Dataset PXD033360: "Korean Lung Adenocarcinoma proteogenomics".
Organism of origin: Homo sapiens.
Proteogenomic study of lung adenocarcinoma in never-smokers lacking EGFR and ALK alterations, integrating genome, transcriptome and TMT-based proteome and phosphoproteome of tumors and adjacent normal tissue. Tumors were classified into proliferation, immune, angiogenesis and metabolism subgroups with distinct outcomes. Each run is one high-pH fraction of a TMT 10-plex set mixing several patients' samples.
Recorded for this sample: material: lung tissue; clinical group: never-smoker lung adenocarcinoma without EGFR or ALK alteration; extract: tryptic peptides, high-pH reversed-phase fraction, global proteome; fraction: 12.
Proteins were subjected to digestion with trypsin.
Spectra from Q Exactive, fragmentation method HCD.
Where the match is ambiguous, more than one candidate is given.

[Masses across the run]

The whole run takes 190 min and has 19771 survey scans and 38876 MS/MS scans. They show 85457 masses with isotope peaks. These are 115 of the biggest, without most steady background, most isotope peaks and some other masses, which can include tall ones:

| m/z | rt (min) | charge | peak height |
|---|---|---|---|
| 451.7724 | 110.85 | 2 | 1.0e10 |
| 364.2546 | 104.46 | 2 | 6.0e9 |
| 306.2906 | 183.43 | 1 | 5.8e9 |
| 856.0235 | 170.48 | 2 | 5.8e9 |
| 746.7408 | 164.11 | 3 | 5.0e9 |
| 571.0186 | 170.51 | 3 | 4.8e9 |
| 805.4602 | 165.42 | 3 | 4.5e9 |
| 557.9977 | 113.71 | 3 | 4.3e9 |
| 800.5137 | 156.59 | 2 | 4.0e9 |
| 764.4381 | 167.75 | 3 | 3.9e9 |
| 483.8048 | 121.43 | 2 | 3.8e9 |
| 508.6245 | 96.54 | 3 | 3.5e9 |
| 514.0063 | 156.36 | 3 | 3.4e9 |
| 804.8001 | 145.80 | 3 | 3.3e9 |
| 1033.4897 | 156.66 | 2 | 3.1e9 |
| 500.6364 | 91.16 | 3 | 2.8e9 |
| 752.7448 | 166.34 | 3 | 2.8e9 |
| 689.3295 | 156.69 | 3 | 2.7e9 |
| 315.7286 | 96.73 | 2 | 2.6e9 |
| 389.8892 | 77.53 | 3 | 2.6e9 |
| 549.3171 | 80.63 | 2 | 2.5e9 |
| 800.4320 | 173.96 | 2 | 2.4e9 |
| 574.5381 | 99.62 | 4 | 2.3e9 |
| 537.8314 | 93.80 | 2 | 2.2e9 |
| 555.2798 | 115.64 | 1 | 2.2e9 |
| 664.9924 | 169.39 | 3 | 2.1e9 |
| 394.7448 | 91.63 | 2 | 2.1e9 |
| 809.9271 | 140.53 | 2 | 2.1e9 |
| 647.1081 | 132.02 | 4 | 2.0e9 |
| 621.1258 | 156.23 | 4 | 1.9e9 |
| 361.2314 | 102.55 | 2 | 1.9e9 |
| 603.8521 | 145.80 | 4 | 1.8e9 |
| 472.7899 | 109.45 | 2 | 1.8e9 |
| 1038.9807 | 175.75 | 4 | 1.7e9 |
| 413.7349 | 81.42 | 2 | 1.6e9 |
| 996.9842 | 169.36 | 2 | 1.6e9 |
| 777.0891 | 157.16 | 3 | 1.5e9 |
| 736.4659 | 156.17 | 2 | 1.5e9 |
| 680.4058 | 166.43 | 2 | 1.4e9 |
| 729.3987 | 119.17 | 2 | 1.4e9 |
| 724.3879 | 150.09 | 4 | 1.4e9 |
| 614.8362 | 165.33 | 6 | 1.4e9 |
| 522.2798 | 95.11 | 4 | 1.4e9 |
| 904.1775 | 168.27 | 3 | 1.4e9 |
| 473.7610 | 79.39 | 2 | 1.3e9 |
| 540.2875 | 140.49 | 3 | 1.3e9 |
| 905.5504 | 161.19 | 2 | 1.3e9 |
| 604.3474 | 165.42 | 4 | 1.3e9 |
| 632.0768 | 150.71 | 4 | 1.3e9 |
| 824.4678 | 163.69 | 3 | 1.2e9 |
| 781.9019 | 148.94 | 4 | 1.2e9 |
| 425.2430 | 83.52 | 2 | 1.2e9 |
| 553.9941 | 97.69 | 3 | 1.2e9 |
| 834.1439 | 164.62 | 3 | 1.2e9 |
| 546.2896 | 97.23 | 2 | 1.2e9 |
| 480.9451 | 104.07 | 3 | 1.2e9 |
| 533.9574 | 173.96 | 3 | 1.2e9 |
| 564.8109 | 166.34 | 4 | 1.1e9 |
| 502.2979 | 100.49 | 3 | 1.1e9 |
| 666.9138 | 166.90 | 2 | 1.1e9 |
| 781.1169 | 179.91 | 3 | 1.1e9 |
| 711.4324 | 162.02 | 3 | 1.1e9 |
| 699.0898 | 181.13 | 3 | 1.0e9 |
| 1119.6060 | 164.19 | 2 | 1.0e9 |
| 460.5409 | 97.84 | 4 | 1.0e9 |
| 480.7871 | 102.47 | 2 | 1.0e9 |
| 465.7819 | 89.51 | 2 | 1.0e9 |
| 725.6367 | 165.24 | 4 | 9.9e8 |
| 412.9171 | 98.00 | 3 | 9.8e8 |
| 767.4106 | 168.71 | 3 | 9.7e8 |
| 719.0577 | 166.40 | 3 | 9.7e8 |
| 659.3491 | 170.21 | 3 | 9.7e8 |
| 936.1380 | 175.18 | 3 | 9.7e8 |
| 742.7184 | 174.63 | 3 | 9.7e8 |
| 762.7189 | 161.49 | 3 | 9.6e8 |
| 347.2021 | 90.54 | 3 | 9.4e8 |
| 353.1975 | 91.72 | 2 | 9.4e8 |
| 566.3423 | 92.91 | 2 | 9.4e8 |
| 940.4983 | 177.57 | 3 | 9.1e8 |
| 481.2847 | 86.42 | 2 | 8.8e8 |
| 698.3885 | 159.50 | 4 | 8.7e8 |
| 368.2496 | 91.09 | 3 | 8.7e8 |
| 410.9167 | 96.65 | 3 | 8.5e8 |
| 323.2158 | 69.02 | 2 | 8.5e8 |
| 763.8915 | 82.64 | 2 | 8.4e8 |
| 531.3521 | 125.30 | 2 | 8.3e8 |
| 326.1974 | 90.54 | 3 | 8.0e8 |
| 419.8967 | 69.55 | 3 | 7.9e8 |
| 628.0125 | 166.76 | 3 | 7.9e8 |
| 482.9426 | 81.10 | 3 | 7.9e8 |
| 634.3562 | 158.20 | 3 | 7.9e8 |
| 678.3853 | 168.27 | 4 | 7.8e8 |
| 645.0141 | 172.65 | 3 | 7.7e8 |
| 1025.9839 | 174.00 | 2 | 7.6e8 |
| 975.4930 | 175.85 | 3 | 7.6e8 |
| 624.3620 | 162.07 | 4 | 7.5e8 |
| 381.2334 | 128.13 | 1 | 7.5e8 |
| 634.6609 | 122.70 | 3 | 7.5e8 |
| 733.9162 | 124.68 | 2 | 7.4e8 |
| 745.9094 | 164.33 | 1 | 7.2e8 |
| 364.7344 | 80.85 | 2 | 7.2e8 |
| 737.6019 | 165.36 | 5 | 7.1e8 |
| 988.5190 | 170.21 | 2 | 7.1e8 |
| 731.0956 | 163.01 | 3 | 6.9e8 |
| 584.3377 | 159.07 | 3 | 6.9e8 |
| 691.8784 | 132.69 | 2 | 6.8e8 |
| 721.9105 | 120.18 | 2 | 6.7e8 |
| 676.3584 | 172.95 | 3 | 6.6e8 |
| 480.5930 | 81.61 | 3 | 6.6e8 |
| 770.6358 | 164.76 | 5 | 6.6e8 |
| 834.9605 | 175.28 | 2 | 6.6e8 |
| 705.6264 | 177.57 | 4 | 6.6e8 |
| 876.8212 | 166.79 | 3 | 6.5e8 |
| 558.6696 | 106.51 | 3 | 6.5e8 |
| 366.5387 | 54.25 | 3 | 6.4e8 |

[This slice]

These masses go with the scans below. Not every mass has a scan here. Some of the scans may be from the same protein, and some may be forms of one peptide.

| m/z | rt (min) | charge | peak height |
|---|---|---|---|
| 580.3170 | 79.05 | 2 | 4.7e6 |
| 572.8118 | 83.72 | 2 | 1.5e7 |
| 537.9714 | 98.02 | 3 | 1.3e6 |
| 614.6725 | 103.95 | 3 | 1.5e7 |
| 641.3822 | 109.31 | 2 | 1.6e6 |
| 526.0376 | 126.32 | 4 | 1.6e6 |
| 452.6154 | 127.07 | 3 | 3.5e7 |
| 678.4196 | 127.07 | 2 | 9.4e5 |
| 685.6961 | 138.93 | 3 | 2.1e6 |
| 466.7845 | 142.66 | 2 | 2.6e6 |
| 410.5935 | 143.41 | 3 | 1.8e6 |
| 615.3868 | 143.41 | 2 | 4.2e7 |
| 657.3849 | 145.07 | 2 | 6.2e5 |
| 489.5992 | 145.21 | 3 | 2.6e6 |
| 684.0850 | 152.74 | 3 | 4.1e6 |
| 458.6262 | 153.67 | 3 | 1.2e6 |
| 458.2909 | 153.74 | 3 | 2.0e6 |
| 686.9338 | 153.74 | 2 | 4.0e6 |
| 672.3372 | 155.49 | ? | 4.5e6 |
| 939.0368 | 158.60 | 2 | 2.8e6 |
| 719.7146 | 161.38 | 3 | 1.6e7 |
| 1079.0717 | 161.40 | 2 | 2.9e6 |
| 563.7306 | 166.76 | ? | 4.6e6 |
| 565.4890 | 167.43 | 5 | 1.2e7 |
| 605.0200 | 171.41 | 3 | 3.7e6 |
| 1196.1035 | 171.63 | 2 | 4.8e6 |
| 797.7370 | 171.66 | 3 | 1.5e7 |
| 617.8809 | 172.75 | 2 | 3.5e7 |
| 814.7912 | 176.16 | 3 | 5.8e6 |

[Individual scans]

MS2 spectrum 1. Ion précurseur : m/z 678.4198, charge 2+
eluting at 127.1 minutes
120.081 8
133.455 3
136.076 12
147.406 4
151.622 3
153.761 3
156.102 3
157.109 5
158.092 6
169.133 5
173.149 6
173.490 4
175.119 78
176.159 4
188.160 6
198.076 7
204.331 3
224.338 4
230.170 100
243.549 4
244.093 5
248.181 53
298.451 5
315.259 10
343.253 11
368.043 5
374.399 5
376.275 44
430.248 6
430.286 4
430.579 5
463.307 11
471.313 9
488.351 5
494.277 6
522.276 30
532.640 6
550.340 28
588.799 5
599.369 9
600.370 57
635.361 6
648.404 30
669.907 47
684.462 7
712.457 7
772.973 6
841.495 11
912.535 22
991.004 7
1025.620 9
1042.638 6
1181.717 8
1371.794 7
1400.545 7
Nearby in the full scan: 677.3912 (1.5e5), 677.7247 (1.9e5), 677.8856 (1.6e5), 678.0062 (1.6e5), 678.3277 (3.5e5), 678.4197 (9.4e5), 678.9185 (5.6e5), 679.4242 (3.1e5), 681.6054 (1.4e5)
Ions assigned:
230.170 tag ion
175.119 y_1
669.907 parent-NH3++
912.535 b_6
841.495 b_5
343.253 b_1
315.259 a_1
471.313 b_2
599.369 b_3
1025.620 b_7
1181.717 b_8
712.457 b_4
684.462 a_4
158.092 y_1-NH3
157.109 y_1-H2O
Possible sequences:
* [+229.1629]-LQQLEALRR 0.99
Source protein: Aldehyde dehydrogenase family 3 member A2 (ALDH3A2, P51648)

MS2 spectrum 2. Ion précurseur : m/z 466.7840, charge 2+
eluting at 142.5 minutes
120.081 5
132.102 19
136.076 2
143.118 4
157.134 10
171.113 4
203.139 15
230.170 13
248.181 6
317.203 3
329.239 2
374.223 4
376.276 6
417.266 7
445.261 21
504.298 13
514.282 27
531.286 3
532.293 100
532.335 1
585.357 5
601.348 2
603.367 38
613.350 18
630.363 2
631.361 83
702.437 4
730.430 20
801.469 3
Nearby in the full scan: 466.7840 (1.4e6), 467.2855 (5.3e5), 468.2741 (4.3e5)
Ions assigned:
532.293 b_4
631.361 b_5
603.367 a_5
514.282 b_4-H2O
445.261 b_3
730.430 b_6
132.102 y_1
613.350 b_5-H2O
203.139 y_2
230.170 tag ion
504.298 a_4
417.266 a_3
702.437 a_6
374.223 b_2
143.118 int VA-CO
171.113 int VA
801.469 b_7
317.203 b_1
Possible sequences:
* [+229.1629]-SGASVVAI 0.99
Source protein: Heterochromatin protein 1-binding protein 3 (HP1BP3, Q5SSJ5) (or a close relative)

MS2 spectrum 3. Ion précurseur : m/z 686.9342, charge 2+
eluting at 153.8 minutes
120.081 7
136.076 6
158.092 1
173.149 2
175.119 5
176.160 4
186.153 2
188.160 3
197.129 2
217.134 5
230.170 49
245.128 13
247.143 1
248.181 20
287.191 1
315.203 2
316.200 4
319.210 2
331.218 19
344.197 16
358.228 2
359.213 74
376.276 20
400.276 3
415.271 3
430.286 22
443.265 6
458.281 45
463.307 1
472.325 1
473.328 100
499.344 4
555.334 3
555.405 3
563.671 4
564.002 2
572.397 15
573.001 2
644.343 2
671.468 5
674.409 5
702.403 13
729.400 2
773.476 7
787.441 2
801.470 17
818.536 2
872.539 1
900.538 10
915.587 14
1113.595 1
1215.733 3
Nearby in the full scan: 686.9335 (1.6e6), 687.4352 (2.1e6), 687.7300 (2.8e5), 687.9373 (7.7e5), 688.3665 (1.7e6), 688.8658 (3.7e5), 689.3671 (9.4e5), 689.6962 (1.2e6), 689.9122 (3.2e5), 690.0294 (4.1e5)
Ions assigned:
473.328 y_2
359.213 b_1
230.170 tag ion
458.281 b_2
430.286 a_2
376.276 y_1
331.218 a_1
801.470 b_5
344.197 int VPF
572.397 y_3
915.587 y_6
245.128 int PF
702.403 b_4
900.538 b_6
120.081 immonium F
773.476 a_5
443.265 int VPFV
674.409 a_4
217.134 int PF-CO
671.468 y_4
555.334 b_3
197.129 int VP
818.536 y_5
872.539 a_6
247.143 int FV
Possible sequences:
* [+229.1629]-EVPFVVPK[+229.1629] 0.99
Source protein: Tandem C2 domains nuclear protein (TC2N, Q8N9U0)

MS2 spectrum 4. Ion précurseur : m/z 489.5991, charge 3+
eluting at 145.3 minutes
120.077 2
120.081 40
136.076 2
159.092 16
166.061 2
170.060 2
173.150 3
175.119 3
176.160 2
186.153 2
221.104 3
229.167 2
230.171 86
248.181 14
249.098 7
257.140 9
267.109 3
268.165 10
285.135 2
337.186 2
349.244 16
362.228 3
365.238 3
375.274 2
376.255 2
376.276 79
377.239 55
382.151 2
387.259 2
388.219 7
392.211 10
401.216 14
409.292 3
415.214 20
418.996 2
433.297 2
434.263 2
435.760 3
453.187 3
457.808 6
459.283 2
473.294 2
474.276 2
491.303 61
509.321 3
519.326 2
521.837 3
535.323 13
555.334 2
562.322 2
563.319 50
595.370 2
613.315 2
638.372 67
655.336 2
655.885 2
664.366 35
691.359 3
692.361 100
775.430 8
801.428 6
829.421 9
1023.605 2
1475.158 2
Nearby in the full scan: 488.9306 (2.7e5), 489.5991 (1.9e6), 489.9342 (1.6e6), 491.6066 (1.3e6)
Ions assigned:
692.361 b_3
230.171 tag ion
376.276 y_1
638.372 y_3
491.303 y_2
377.239 b_1
563.319 b_2
120.081 immonium F
664.366 a_3
415.214 b_4++
159.092 immonium W
349.244 a_1
535.323 a_2
829.421 b_4
257.140 int HF-CO
775.430 y_4
249.098 int EH-H2O
388.219 y_4++
801.428 a_4
267.109 int EH
453.187 int WEH
285.135 int HF
473.294 y_2-H2O
474.276 y_2-NH3
Possible sequences:
* [+229.1629]-FWEHFDK[+229.1629] 0.99
Source protein: Elongation factor 1-gamma (EEF1G, P26641)

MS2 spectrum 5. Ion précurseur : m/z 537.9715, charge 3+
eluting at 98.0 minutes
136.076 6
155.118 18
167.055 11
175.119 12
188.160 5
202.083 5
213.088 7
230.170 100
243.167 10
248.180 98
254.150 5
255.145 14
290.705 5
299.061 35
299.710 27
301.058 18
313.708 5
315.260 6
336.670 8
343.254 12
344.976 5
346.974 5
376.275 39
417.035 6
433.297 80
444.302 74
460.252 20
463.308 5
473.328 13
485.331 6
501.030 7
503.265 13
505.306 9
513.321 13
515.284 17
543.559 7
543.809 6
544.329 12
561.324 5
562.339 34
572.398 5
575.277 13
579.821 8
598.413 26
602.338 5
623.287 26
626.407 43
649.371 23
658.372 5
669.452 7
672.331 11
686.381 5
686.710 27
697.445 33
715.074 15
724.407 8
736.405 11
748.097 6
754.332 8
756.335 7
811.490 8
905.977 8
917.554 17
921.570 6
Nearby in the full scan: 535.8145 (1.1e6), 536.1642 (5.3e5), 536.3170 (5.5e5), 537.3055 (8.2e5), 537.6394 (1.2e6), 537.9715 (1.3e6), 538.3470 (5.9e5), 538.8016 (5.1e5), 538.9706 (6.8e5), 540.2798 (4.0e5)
Ions assigned:
230.170 tag ion
433.297 y_2
626.407 b_4-CH4SO
376.275 y_1
562.339 y_3
697.445 b_5-CH4SO
649.371 y_4
513.321 b_3-CH4SO
544.329 y_3-H2O
343.254 b_1
736.405 y_5
811.490 b_6-CH4SO
315.260 a_1
Possible sequences:
* [+229.1629]-LM[+15.9949]SLANSSEGK[+229.1629] selected as M+1 0.85
Source protein: Thyroid receptor-interacting protein 11 (TRIP11, Q15643)

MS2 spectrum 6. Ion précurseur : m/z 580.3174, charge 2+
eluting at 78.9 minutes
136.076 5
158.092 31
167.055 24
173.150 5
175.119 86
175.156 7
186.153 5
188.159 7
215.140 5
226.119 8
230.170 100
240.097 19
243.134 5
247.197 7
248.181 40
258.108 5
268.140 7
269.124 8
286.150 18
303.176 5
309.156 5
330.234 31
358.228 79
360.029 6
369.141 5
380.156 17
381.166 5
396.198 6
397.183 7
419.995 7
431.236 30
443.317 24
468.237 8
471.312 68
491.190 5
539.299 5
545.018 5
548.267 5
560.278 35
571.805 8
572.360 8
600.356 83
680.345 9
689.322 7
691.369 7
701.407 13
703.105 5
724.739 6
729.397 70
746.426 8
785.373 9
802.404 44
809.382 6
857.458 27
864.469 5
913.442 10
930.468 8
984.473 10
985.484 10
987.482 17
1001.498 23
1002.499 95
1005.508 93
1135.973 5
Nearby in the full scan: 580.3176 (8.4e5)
Ions assigned:
230.170 tag ion
175.119 y_1
600.356 b_3
358.228 b_1
729.397 b_4
471.312 b_2
802.404 y_6
560.278 y_4
330.234 a_1
158.092 y_1-NH3
431.236 y_3
857.458 b_5
443.317 a_2
240.097 int EQ-H2O
286.150 y_2-NH3
701.407 a_4
785.373 y_6-NH3
572.360 a_3
571.805 parent-NH3++
689.322 y_5
303.176 y_2
215.140 int LE-CO
243.134 int LE
258.108 int EQ
Possible sequences:
* [+229.1629]-QLEEQQR 0.99
Source protein: Kinesin-like protein KIF7 (KIF7, Q2M1P5) (or a close relative)

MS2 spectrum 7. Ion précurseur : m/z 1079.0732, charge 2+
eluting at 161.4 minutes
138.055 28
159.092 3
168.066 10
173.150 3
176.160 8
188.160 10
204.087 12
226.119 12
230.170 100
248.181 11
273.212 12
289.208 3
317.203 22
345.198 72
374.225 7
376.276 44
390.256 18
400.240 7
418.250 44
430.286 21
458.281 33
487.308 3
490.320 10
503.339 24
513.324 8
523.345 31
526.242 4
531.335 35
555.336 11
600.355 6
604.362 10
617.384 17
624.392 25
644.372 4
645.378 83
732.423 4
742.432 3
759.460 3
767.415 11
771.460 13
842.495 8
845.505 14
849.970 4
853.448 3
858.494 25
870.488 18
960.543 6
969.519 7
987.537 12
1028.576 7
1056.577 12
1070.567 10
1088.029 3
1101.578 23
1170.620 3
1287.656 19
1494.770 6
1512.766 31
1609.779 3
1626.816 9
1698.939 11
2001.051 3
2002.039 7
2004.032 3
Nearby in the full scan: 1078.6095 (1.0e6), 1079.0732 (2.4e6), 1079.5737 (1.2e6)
Ions assigned:
230.170 tag ion
645.378 b_4
418.250 b_2
376.276 y_1
531.335 b_3
1512.766 y_10
523.345 y_2
858.494 y_5
624.392 y_3
503.339 a_3
1101.578 y_7
317.203 b_1
1287.656 y_8
870.488 b_6
390.256 a_2
617.384 a_4
771.460 y_4
226.119 int PQ
987.537 y_6
1056.577 b_7
1070.567 parent-NH3++
1626.816 y_11
513.324 b_3-H2O
842.495 a_6
969.519 y_6-H2O
400.240 b_2-H2O
1028.576 a_7
1494.770 y_10-H2O
526.242 int NPQW
159.092 immonium W
289.208 a_1
742.432 b_5
1170.620 b_8
1609.779 y_11-NH3
Possible sequences:
* [+229.1629]-STLNPQWNESFTFK[+229.1629] 0.99
Source protein: Protein kinase C alpha type (PRKCA, P17252)

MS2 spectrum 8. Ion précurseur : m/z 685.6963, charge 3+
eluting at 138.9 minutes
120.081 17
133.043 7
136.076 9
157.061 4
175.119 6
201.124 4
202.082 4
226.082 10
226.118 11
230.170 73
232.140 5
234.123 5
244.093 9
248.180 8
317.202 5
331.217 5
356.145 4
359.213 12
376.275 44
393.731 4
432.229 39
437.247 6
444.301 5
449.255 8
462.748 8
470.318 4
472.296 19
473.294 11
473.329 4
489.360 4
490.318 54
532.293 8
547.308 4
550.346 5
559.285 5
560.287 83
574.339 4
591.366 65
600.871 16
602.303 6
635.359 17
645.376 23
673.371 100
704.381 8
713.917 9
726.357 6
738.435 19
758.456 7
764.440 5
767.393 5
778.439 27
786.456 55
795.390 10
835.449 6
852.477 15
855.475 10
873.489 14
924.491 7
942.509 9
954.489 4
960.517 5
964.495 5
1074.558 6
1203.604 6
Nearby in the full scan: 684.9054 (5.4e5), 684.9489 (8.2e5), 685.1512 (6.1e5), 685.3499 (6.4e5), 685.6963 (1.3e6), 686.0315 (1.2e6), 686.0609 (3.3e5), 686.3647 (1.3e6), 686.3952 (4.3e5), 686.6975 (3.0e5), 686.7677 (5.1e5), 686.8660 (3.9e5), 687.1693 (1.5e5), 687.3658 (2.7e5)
Ions assigned:
673.371 b_4
560.287 b_3
230.170 tag ion
591.366 y_3
786.456 b_5
490.318 y_2
376.275 y_1
432.229 b_2
645.376 a_4
738.435 y_4
120.081 immonium F
852.477 y_5
873.489 b_6
473.294 y_2-NH3
855.475 b_6-H2O
942.509 b_7-H2O
244.093 int DQ
532.293 a_3
758.456 a_5
1074.558 b_8
835.449 y_5-NH3
1203.604 b_9
960.517 b_7
317.202 b_1
964.495 y_6-NH3
202.082 int SN
201.124 int LS
574.339 y_3-NH3
Possible sequences:
* [+229.1629]-SDQLLSSNENFTNK[+229.1629] 0.99
Source protein: Thyroid receptor-interacting protein 11 (TRIP11, Q15643)

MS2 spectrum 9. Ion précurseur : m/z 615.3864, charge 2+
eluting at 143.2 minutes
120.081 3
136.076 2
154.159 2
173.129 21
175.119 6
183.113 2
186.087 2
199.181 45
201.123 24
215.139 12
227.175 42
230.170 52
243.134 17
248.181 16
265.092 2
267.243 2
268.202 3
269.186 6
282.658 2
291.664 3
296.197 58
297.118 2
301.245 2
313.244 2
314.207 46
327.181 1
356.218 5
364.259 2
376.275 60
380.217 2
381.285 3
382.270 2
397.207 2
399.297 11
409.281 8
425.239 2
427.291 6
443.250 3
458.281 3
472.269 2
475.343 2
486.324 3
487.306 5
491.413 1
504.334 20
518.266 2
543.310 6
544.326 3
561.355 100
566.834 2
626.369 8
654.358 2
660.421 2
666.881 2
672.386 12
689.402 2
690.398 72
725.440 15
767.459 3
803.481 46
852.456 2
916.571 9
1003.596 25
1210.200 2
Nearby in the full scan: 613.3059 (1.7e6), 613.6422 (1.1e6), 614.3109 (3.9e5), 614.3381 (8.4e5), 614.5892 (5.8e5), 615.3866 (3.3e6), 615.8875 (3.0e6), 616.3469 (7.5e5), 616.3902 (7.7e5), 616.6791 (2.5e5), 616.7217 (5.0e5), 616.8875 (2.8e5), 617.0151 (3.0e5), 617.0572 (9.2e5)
Ions assigned:
561.355 y_3
690.398 y_4
376.275 y_1
296.197 b_3-H2O
230.170 tag ion
803.481 y_5
314.207 b_3
199.181 a_2
227.175 b_2
1003.596 y_7
201.123 int LS
173.129 int LS-CO
504.334 y_2
243.134 int LE
672.386 y_4-H2O
215.139 int LE-CO
399.297 a_4
916.571 y_6
409.281 b_4-H2O
427.291 b_4
487.306 y_2-NH3
356.218 int LLE
544.326 y_3-NH3
486.324 y_2-H2O
443.250 int SLLE
186.087 int GQ
183.113 int LS-H2O
Possible sequences:
* ILSLLEGQK[+229.1629] 0.99
Source protein: Aldehyde dehydrogenase family 3 member A2 (ALDH3A2, P51648)

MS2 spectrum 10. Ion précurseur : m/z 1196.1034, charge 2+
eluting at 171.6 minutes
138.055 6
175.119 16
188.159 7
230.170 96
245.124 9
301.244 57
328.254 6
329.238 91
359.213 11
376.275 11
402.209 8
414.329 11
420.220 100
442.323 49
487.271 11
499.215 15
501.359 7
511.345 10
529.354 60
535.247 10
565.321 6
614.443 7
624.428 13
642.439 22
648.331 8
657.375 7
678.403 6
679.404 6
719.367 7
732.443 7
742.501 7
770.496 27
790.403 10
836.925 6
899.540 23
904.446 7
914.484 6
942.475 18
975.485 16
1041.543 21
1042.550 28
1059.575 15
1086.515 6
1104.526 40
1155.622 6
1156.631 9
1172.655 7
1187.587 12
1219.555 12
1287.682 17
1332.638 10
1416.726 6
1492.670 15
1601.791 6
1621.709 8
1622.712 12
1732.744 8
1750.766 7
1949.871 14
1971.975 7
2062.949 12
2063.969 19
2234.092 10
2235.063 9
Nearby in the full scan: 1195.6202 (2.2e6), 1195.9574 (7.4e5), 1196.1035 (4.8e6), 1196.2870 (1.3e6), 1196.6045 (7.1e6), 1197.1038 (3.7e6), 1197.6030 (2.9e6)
Ions assigned:
420.220 y_4
230.170 tag ion
329.238 b_1
529.354 b_3
301.244 a_1
442.323 b_2
1104.526 y_11
1042.550 b_7-NH3
770.496 b_5
899.540 b_6
642.439 b_4
1287.682 b_9
975.485 y_10
175.119 y_1
1492.670 y_14
1059.575 b_7
1949.871 y_18
624.428 b_4-H2O
1622.712 y_15 iso1
1187.587 parent-NH3++
1219.555 y_12
414.329 a_2
1332.638 y_13
535.247 y_5
511.345 b_3-H2O
790.403 y_8
1156.631 b_8-NH3 iso1
245.124 y_2-NH3
1732.744 y_16-NH3
1621.709 y_15
402.209 y_4-H2O
648.331 y_6
742.501 a_5
719.367 y_7
1172.655 b_8
1971.975 b_16
614.443 a_4
501.359 a_3
904.446 y_9
1155.622 b_8-NH3
1086.515 y_11-H2O
1416.726 b_10
1601.791 b_12
Possible sequences:
* [+229.1629]-VISLQEC[+57.0215]LDEANAALDSASR 0.99
Source protein: Thyroid receptor-interacting protein 11 (TRIP11, Q15643)

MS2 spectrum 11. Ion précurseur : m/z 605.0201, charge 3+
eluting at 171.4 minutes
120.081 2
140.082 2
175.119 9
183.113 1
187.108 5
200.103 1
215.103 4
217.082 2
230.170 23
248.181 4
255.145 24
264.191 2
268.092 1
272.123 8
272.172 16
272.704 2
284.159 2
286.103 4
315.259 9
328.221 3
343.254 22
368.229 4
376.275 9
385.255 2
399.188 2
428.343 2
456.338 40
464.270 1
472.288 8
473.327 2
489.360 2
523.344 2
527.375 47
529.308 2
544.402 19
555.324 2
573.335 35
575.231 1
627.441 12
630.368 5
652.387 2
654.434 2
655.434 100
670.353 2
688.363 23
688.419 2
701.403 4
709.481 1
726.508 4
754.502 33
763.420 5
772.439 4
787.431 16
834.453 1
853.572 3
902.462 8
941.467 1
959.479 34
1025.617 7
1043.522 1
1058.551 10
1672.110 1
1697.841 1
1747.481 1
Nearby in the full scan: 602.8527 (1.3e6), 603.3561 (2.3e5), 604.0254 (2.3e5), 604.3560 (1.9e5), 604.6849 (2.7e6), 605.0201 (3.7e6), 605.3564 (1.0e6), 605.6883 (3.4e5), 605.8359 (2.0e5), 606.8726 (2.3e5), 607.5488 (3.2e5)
Ions assigned: nothing assigned
Possible sequences: no confident match

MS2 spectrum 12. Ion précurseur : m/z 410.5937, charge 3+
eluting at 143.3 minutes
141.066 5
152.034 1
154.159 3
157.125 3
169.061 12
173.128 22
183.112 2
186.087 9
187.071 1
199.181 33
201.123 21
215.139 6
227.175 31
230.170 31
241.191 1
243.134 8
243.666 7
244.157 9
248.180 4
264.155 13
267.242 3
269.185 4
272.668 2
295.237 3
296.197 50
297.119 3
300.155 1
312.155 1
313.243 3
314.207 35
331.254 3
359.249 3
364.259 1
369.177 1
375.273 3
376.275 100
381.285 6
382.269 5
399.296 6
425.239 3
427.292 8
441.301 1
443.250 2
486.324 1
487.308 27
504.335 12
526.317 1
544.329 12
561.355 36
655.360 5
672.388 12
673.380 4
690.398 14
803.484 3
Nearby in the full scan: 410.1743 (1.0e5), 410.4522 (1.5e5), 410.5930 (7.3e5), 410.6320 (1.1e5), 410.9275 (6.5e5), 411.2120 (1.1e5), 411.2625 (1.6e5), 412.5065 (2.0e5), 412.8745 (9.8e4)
Same neutral mass as scan 9, in a different charge state and at about the same time. Shared peaks include that scan's b_2, b_3, b_4, y_1, y_2, y_3, y_4 and y_5.
Ions assigned:
376.275 y_1
296.197 b_3-H2O
561.355 y_3
314.207 b_3
199.181 a_2
230.170 tag ion
227.175 b_2
487.308 y_2-NH3
173.128 int LS-CO
201.123 int LS
690.398 y_4
169.061 int EG-H2O
544.329 y_3-NH3
672.388 y_4-H2O
504.335 y_2
186.087 int GQ
244.157 y_2-NH3++
427.292 b_4
243.134 int LE
399.296 a_4
215.139 int LE-CO
803.484 y_5
359.249 y_1-NH3
272.668 y_3-NH3++
183.112 int LS-H2O
443.250 int SLLE
300.155 int LEG
486.324 y_2-H2O
187.071 int EG
Possible sequences:
* ILSLLEGQK[+229.1629] 0.99
Source protein: Aldehyde dehydrogenase family 3 member A2 (ALDH3A2, P51648)

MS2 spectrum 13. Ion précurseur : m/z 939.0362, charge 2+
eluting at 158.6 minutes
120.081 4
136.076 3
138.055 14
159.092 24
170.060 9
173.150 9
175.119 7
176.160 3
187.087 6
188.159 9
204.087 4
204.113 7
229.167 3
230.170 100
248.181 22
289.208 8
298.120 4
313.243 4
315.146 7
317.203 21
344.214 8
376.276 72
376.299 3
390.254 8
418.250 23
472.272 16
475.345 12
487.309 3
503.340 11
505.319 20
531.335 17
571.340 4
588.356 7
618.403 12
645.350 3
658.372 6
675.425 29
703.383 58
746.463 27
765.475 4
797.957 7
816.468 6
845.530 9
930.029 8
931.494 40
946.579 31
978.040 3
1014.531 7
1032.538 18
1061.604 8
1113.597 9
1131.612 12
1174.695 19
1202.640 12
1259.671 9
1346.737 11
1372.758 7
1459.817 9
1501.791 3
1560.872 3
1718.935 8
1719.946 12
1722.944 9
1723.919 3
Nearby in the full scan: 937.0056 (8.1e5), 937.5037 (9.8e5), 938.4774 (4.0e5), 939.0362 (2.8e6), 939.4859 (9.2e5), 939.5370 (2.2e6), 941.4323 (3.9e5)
Ions assigned:
230.170 tag ion
376.276 y_1
703.383 b_5
931.494 b_7
946.579 y_7
675.425 y_4
746.463 y_5
418.250 b_2
317.203 b_1
505.319 y_2
1174.695 y_9
1032.538 b_8
531.335 b_3
1131.612 b_9
618.403 y_3
1202.640 b_10
503.340 a_3
1346.737 y_11
1113.597 b_9-H2O
845.530 y_6
1259.671 b_11
1459.817 y_12
390.254 a_2
930.029 parent-H2O++
289.208 a_1
1061.604 y_8
588.356 b_4
1372.758 b_12
1014.531 b_8-H2O
816.468 b_6
1560.872 y_13
487.309 y_2-H2O
1501.791 b_13
Possible sequences:
* [+229.1629]-STLGDLDTVAGLEK[+229.1629] 0.99
Source protein: Isoform 2 of Myomegalin (PDE4DIP, Q5VU43-2) (or a close relative)

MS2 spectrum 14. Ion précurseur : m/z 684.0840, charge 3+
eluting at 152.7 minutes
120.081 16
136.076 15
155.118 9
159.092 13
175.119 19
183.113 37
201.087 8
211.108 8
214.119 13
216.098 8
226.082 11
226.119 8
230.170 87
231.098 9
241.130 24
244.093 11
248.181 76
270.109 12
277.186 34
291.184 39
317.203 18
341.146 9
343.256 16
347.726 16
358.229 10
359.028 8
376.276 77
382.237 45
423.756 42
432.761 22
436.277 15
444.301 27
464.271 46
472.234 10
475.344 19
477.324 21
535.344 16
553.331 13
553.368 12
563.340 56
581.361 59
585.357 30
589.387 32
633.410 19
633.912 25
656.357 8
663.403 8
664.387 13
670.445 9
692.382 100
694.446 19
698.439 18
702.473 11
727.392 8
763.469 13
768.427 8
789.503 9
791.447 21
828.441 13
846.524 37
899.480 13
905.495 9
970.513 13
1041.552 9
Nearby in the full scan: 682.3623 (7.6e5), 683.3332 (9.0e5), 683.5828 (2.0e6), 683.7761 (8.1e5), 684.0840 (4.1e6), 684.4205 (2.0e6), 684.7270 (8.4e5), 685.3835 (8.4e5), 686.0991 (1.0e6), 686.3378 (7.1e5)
Ions assigned:
230.170 tag ion
376.276 y_1
581.361 b_3
382.237 b_5++
423.756 b_6-H2O++
291.184 b_3++
183.113 int LS[-18.0106]
846.524 y_6
589.387 y_3
585.357 y_9-NH3++
444.301 b_2
432.761 b_6++
475.344 y_2
694.446 b_4
347.726 b_4++
343.256 b_1
553.331 b_8++
763.469 b_5
214.119 int NV
553.368 a_3
702.473 y_4
789.503 y_5
155.118 int LS[-18.0106]-CO
Possible sequences:
* [+229.1629]-ITHLS[-18.0106]TLQVGSLNVK[+229.1629] 0.90
Source protein: Hydroxyacylglutathione hydrolase, mitochondrial (HAGH, Q16775)

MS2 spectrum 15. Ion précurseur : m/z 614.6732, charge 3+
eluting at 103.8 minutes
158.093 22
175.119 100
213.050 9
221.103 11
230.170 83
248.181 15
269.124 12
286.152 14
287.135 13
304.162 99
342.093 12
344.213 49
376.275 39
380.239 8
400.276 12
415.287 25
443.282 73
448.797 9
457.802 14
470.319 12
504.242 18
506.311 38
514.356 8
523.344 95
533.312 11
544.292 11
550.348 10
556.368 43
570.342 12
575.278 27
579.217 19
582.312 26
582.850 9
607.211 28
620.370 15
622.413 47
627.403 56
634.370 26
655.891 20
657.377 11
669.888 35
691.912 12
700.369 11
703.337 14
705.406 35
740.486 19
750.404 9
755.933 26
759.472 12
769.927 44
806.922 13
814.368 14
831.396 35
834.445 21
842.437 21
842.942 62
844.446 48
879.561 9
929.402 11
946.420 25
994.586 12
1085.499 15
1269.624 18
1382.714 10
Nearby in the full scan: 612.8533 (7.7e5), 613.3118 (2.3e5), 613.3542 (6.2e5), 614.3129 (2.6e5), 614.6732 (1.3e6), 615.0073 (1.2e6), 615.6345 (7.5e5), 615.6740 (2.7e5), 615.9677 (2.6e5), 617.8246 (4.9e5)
Ions assigned:
175.119 y_1
304.162 y_2
230.170 tag ion
443.282 b_2
627.403 b_4
344.213 b_1
769.927 b_12++
556.368 b_3
506.311 b_7++
669.888 b_10++
705.406 b_11++
831.396 y_7
575.278 y_5
634.370 b_9++
415.287 a_2
946.420 y_8
158.093 y_1-NH3
834.445 b_13++
740.486 b_5
504.242 y_4
1269.624 y_11-NH3
1085.499 y_9-NH3
703.337 y_6
814.368 y_7-NH3
286.152 y_2-H2O
287.135 y_2-NH3
994.586 b_7-NH3
570.342 b_8++
700.369 y_12++
929.402 y_8-NH3
1382.714 y_12-NH3
448.797 b_6++
879.561 b_6-NH3
Possible sequences:
* [+229.1629]-NVIALRDQQAAEER 0.99
Source protein: Thromboxane-A synthase (TBXAS1, P24557)

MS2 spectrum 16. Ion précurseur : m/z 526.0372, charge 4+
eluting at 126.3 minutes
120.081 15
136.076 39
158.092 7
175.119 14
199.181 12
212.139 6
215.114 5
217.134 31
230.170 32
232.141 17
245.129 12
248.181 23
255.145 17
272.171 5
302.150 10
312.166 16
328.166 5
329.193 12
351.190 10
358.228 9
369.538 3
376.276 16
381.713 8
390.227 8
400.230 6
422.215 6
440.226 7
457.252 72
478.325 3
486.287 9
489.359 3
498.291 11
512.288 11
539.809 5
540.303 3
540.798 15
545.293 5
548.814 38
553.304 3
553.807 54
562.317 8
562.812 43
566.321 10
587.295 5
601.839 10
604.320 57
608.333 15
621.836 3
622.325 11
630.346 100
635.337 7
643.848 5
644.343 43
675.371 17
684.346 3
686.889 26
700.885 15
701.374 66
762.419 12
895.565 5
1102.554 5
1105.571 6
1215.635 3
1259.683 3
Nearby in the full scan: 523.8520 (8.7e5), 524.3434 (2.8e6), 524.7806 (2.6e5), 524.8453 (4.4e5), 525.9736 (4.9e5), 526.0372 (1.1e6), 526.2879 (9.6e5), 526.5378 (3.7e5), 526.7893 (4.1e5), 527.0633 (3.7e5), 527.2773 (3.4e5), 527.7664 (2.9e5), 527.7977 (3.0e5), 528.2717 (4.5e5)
Ions assigned:
457.252 y_5
701.374 y_7
604.320 y_6
553.807 b_7-H2O++
562.812 b_7++
644.343 b_8++
136.076 immonium Y
230.170 tag ion
217.134 int PF-CO
255.145 y_2-NH3
312.166 y_3-NH3
120.081 immonium F
700.885 b_9++
175.119 y_1
762.419 b_4-NH3
245.129 int PF
329.193 y_3
512.288 b_6++
622.325 int PFTYL
302.150 int PFG
351.190 y_7++
358.228 b_1
486.287 b_2
390.227 b_4++
381.713 b_4-NH3++
635.337 b_8-H2O++
158.092 y_1-NH3
440.226 y_5-NH3
400.230 y_4
587.295 y_6-NH3
272.171 y_2
684.346 y_7-NH3
Possible sequences:
* [+229.1629]-QQHRPFTYLPFGAGPR 0.99
Source protein: Thromboxane-A synthase (TBXAS1, P24557)

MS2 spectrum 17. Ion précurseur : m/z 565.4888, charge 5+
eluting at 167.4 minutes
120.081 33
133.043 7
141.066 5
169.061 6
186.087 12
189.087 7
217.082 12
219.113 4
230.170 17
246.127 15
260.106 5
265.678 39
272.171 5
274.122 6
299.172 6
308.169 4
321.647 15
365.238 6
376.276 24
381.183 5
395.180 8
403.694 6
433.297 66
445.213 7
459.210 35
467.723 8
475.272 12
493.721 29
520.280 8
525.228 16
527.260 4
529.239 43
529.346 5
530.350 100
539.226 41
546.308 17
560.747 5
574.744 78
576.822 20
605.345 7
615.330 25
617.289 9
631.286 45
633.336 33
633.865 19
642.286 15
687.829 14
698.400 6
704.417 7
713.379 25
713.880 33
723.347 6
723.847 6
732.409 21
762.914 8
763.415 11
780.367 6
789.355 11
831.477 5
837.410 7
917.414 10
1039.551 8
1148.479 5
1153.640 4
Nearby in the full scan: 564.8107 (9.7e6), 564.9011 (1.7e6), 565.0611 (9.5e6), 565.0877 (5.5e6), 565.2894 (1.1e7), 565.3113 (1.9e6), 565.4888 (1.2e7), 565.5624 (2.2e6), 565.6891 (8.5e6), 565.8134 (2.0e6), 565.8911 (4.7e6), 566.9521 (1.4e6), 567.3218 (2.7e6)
Ions assigned:
530.350 y_3
574.744 b_7++
433.297 y_2
631.286 b_8++
539.226 b_6++
265.678 y_3++
459.210 b_5++
120.081 immonium F
376.276 y_1
230.170 tag ion
321.647 b_3++
642.286 b_3
687.829 b_9++
186.087 int AN
217.082 int SE
789.355 b_4
917.414 b_5
395.180 b_4++
133.043 immonium C(cam)
189.087 int SE-CO
780.367 b_11++
723.847 b_10++ iso1
723.347 b_10++
299.172 int LAN
698.400 y_5-NH3
1148.479 b_7
527.260 b_2
219.113 int FA
Possible sequences:
* [+229.1629]-C[+57.0215]HDFQC[+57.0215]ALLANLFASEGQPGK[+229.1629] selected as M+2 0.90
Source protein: Ester hydrolase C11orf54 (C11orf54, Q9H0W9)

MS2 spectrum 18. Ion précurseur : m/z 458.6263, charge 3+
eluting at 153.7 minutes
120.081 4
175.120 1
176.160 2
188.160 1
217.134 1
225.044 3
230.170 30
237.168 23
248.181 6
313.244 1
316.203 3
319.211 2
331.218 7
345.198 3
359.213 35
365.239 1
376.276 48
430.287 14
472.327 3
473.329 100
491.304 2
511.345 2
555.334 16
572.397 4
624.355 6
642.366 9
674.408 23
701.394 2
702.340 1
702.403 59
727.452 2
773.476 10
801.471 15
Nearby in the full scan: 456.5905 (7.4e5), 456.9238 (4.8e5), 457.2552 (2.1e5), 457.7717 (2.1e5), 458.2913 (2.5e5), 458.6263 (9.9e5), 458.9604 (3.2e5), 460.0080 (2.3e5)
Ions assigned:
473.329 y_2
702.403 b_4
376.276 y_1
359.213 b_1
230.170 tag ion
237.168 y_2++
674.408 a_4
555.334 b_3
801.471 b_5
430.287 a_2
773.476 a_5
331.218 a_1
120.081 immonium F
572.397 y_3
Possible sequences:
* [+229.1629]-EVPFVVPK[+229.1629] selected as M+1 0.99
Source protein: Tandem C2 domains nuclear protein (TC2N, Q8N9U0)

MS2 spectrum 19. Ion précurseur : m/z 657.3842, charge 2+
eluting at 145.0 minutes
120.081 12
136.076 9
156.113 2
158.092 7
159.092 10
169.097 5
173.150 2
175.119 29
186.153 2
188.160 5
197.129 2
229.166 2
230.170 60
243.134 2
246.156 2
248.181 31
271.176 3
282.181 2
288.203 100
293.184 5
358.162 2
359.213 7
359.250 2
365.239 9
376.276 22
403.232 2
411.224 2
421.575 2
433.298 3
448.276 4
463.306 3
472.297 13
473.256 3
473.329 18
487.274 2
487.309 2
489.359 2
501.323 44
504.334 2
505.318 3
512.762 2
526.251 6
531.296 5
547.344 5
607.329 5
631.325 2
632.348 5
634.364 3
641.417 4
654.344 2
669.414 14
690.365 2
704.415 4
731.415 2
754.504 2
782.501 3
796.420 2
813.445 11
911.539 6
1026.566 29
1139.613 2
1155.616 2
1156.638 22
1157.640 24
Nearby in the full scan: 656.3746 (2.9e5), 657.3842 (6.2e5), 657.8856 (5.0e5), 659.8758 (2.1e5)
Ions assigned: nothing assigned
Possible sequences: unknown

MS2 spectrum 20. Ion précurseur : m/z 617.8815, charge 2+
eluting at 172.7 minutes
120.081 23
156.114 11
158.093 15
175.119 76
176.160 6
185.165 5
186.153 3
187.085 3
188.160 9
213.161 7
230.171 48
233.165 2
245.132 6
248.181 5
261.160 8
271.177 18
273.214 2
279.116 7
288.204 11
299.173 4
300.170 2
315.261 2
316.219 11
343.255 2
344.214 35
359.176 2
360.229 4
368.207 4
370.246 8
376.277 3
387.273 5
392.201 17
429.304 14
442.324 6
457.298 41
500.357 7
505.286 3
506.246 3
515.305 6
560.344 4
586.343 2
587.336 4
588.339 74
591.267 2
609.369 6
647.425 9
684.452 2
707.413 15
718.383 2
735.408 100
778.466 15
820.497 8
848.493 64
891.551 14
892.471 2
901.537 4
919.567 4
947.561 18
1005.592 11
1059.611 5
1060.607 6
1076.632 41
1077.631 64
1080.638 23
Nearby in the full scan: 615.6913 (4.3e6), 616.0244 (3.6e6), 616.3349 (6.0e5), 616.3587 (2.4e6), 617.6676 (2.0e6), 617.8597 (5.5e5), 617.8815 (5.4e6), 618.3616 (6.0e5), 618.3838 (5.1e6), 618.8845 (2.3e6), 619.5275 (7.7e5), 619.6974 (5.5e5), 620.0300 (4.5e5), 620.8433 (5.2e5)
Ions assigned:
735.408 b_4
175.119 y_1
588.339 b_3
848.493 b_5
230.171 tag ion
457.298 b_2
344.214 b_1
120.081 immonium F
947.561 b_6
271.177 y_2-NH3
392.201 int LMF
158.093 y_1-NH3
778.466 y_6
707.413 a_4
429.304 a_2
891.551 y_7
288.204 y_2
316.219 a_1
647.425 y_5
820.497 a_5
261.160 int FL
370.246 y_3-NH3
500.357 y_4
213.161 int LV
279.116 int MF
245.132 int LM
609.369 parent-NH3++
185.165 int LV-CO
387.273 y_3
360.229 int FLV
919.567 a_6
560.344 a_3
505.286 int LMFL
233.165 int FL-CO
718.383 b_4-NH3
Possible sequences:
* [+229.1629]-NLMFLVLR 0.99
Source protein: Asparagine--tRNA ligase, cytoplasmic (NARS1, O43776)

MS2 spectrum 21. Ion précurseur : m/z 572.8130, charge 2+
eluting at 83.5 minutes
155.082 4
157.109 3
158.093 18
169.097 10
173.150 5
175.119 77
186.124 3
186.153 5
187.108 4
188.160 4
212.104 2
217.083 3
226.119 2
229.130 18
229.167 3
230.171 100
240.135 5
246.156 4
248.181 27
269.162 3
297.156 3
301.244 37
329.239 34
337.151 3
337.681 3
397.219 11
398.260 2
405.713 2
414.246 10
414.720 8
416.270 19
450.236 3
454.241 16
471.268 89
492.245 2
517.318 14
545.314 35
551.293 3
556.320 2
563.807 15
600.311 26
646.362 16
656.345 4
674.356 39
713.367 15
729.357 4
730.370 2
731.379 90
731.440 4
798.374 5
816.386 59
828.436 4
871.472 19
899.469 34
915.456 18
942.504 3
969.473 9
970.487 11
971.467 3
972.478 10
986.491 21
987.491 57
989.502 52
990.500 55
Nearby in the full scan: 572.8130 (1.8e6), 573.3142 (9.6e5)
Ions assigned:
230.171 tag ion
731.379 b_5
471.268 y_5
175.119 y_1
816.386 y_8
674.356 b_4
301.244 a_1
545.314 b_3
899.469 b_7
329.239 b_1
600.311 y_6
871.472 a_7
416.270 b_2
158.093 y_1-NH3
229.130 y_2-NH3
646.362 a_4
454.241 y_5-NH3
563.807 parent-H2O++
713.367 b_5-H2O
517.318 a_3
397.219 y_4-NH3
414.246 y_4
169.097 int PA
798.374 y_8-H2O
240.135 int PAA
729.357 y_7
246.156 y_2
155.082 int GP
828.436 b_6
656.345 b_4-H2O
297.156 int GPAA
157.109 y_1-H2O
217.083 int SE
398.260 b_2-H2O
226.119 int GPA
Possible sequences:
* [+229.1629]-VSEEGPAAR 0.99
Source protein: Protein scribble homolog (SCRIB, Q14160)

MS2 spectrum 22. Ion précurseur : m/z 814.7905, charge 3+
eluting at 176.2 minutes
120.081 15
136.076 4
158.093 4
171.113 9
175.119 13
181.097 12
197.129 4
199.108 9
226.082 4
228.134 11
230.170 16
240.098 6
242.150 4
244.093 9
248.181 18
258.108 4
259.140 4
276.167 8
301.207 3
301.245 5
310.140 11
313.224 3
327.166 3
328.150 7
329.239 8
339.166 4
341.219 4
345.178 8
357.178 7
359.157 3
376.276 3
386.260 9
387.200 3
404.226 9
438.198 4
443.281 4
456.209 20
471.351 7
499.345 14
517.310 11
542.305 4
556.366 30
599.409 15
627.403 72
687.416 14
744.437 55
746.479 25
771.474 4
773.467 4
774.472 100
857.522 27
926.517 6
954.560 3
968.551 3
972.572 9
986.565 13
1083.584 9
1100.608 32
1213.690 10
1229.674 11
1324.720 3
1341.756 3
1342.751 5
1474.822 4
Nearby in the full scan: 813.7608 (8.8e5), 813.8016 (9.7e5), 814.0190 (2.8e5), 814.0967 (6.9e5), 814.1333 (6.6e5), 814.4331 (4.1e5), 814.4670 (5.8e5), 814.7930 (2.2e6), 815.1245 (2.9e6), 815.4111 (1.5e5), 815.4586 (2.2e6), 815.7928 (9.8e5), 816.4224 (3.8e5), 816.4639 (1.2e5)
Ions assigned:
774.472 b_6
627.403 b_5
744.437 y_7
1100.608 y_10
556.366 b_4
857.522 y_8
746.479 a_6
456.209 int PTEQ
230.170 tag ion
599.409 a_5
120.081 immonium F
687.416 y_6
499.345 b_3
986.565 y_9
175.119 y_1
181.097 int PT-H2O
310.140 int PTE-H2O
1229.674 b_10
517.310 y_4
228.134 int IN
1213.690 y_11
386.260 b_2
199.108 int PT
244.093 int NE
972.572 b_8
404.226 y_3
171.113 int GI
276.167 y_2
329.239 b_1
328.150 int PTE
471.351 a_3
357.178 int INE
240.098 int EQ-H2O
301.245 a_1
1342.751 b_11
258.108 int EQ
339.166 int INE-H2O
341.219 int IGGL
242.150 int QI
259.140 y_2-NH3
158.093 y_1-NH3
226.082 int NE-H2O
1341.756 y_12
359.157 int TEQ
968.551 y_9-H2O
387.200 y_3-NH3
954.560 b_8-H2O
Possible sequences:
* [+229.1629]-VGIGAFPTEQINEIGGLLQTR 0.99
Source protein: Adenylosuccinate synthetase isozyme 1 (ADSS1, Q8N142)

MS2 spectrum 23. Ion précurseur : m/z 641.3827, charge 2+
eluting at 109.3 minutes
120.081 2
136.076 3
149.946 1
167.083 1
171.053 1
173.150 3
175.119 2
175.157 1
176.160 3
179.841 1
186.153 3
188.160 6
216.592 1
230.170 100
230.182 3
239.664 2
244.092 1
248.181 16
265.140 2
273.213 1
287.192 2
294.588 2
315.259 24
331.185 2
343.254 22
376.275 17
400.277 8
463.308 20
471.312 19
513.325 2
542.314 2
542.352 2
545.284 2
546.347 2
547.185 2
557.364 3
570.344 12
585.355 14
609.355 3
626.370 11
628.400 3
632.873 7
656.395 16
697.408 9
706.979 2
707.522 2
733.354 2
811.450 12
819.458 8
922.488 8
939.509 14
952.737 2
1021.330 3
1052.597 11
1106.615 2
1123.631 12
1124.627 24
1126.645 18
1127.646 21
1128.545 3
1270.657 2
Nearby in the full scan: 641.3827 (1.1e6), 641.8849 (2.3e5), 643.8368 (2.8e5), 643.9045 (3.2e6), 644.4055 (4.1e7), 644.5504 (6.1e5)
Ions assigned:
230.170 tag ion
315.259 a_1
343.254 b_1
463.308 y_2
471.312 b_2
376.275 y_1
656.395 b_4
939.509 y_6
585.355 b_3
811.450 y_5
626.370 y_3
697.408 y_4
819.458 b_5
922.488 y_6-NH3
632.873 parent-NH3++
628.400 a_4
136.076 immonium Y
557.364 a_3
Possible sequences:
* [+229.1629]-IQNAYSK[+229.1629] 0.99
Source protein: Inhibitor of growth protein 5 (ING5, Q8WYH8)

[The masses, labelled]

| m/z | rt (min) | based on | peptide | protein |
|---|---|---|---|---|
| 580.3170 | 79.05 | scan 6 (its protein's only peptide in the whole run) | [+229.1629]-QLEEQQR | KIF7 (or a close relative) (rests on one peptide) |
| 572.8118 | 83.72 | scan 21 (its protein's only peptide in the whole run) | [+229.1629]-VSEEGPAAR | SCRIB (rests on one peptide) |
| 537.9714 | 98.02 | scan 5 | [+229.1629]-LM[+15.9949]SLANSSEGK[+229.1629] selected as M+1 | TRIP11 |
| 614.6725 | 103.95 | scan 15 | [+229.1629]-NVIALRDQQAAEER | TBXAS1 |
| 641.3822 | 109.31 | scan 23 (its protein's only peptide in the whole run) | [+229.1629]-IQNAYSK[+229.1629] | ING5 (rests on one peptide) |
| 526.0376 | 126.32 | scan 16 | [+229.1629]-QQHRPFTYLPFGAGPR | TBXAS1 |
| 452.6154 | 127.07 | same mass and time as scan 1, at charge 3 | [+229.1629]-LQQLEALRR | ALDH3A2 |
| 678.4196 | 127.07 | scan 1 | [+229.1629]-LQQLEALRR | ALDH3A2 |
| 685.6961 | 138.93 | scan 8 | [+229.1629]-SDQLLSSNENFTNK[+229.1629] | TRIP11 |
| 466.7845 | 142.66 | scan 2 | [+229.1629]-SGASVVAI | HP1BP3 (or a close relative) |
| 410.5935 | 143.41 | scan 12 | ILSLLEGQK[+229.1629] | ALDH3A2 |
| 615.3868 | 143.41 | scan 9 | ILSLLEGQK[+229.1629] | ALDH3A2 |
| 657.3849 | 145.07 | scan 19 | no label | - |
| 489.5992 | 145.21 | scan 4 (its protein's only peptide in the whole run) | [+229.1629]-FWEHFDK[+229.1629] | EEF1G (rests on one peptide) |
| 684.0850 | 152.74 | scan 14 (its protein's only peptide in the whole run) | [+229.1629]-ITHLS[-18.0106]TLQVGSLNVK[+229.1629] | HAGH (rests on one peptide) |
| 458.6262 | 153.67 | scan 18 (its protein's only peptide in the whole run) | [+229.1629]-EVPFVVPK[+229.1629] selected as M+1 | TC2N (rests on one peptide) |
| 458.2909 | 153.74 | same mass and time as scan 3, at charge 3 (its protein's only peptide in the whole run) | [+229.1629]-EVPFVVPK[+229.1629] | TC2N (rests on one peptide) |
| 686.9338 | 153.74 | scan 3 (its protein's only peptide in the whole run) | [+229.1629]-EVPFVVPK[+229.1629] | TC2N (rests on one peptide) |
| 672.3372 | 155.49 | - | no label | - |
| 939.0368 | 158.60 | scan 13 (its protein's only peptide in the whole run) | [+229.1629]-STLGDLDTVAGLEK[+229.1629] | PDE4DIP (or a close relative) (rests on one peptide) |
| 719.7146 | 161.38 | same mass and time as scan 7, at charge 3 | [+229.1629]-STLNPQWNESFTFK[+229.1629] | PRKCA |
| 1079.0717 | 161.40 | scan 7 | [+229.1629]-STLNPQWNESFTFK[+229.1629] | PRKCA |
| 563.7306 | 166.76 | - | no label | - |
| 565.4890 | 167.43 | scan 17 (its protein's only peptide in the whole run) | [+229.1629]-C[+57.0215]HDFQC[+57.0215]ALLANLFASEGQPGK[+229.1629] selected as M+2 | C11orf54 (rests on one peptide) |
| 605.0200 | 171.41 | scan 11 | no label | - |
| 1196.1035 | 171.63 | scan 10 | [+229.1629]-VISLQEC[+57.0215]LDEANAALDSASR | TRIP11 |
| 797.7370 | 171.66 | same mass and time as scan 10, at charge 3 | [+229.1629]-VISLQEC[+57.0215]LDEANAALDSASR | TRIP11 |
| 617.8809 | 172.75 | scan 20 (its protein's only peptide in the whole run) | [+229.1629]-NLMFLVLR | NARS1 (rests on one peptide) |
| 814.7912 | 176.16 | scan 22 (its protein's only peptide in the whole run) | [+229.1629]-VGIGAFPTEQINEIGGLLQTR | ADSS1 (rests on one peptide) |

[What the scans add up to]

- Scans 1, 9 and 12: 2 peptides of Aldehyde dehydrogenase family 3 member A2 (ALDH3A2, P51648). These scans cover residues 24-32 and 291-299 of its 485 residues.
- Scans 5, 8 and 10: 3 peptides of Thyroid receptor-interacting protein 11 (TRIP11, Q15643). These scans cover residues 1420-1433, 1716-1735 and 1768-1778 of its 1979 residues.
- Scans 15 and 16: 2 peptides of Thromboxane-A synthase (TBXAS1, P24557). These scans cover residues 261-274 and 462-477 of its 533 residues.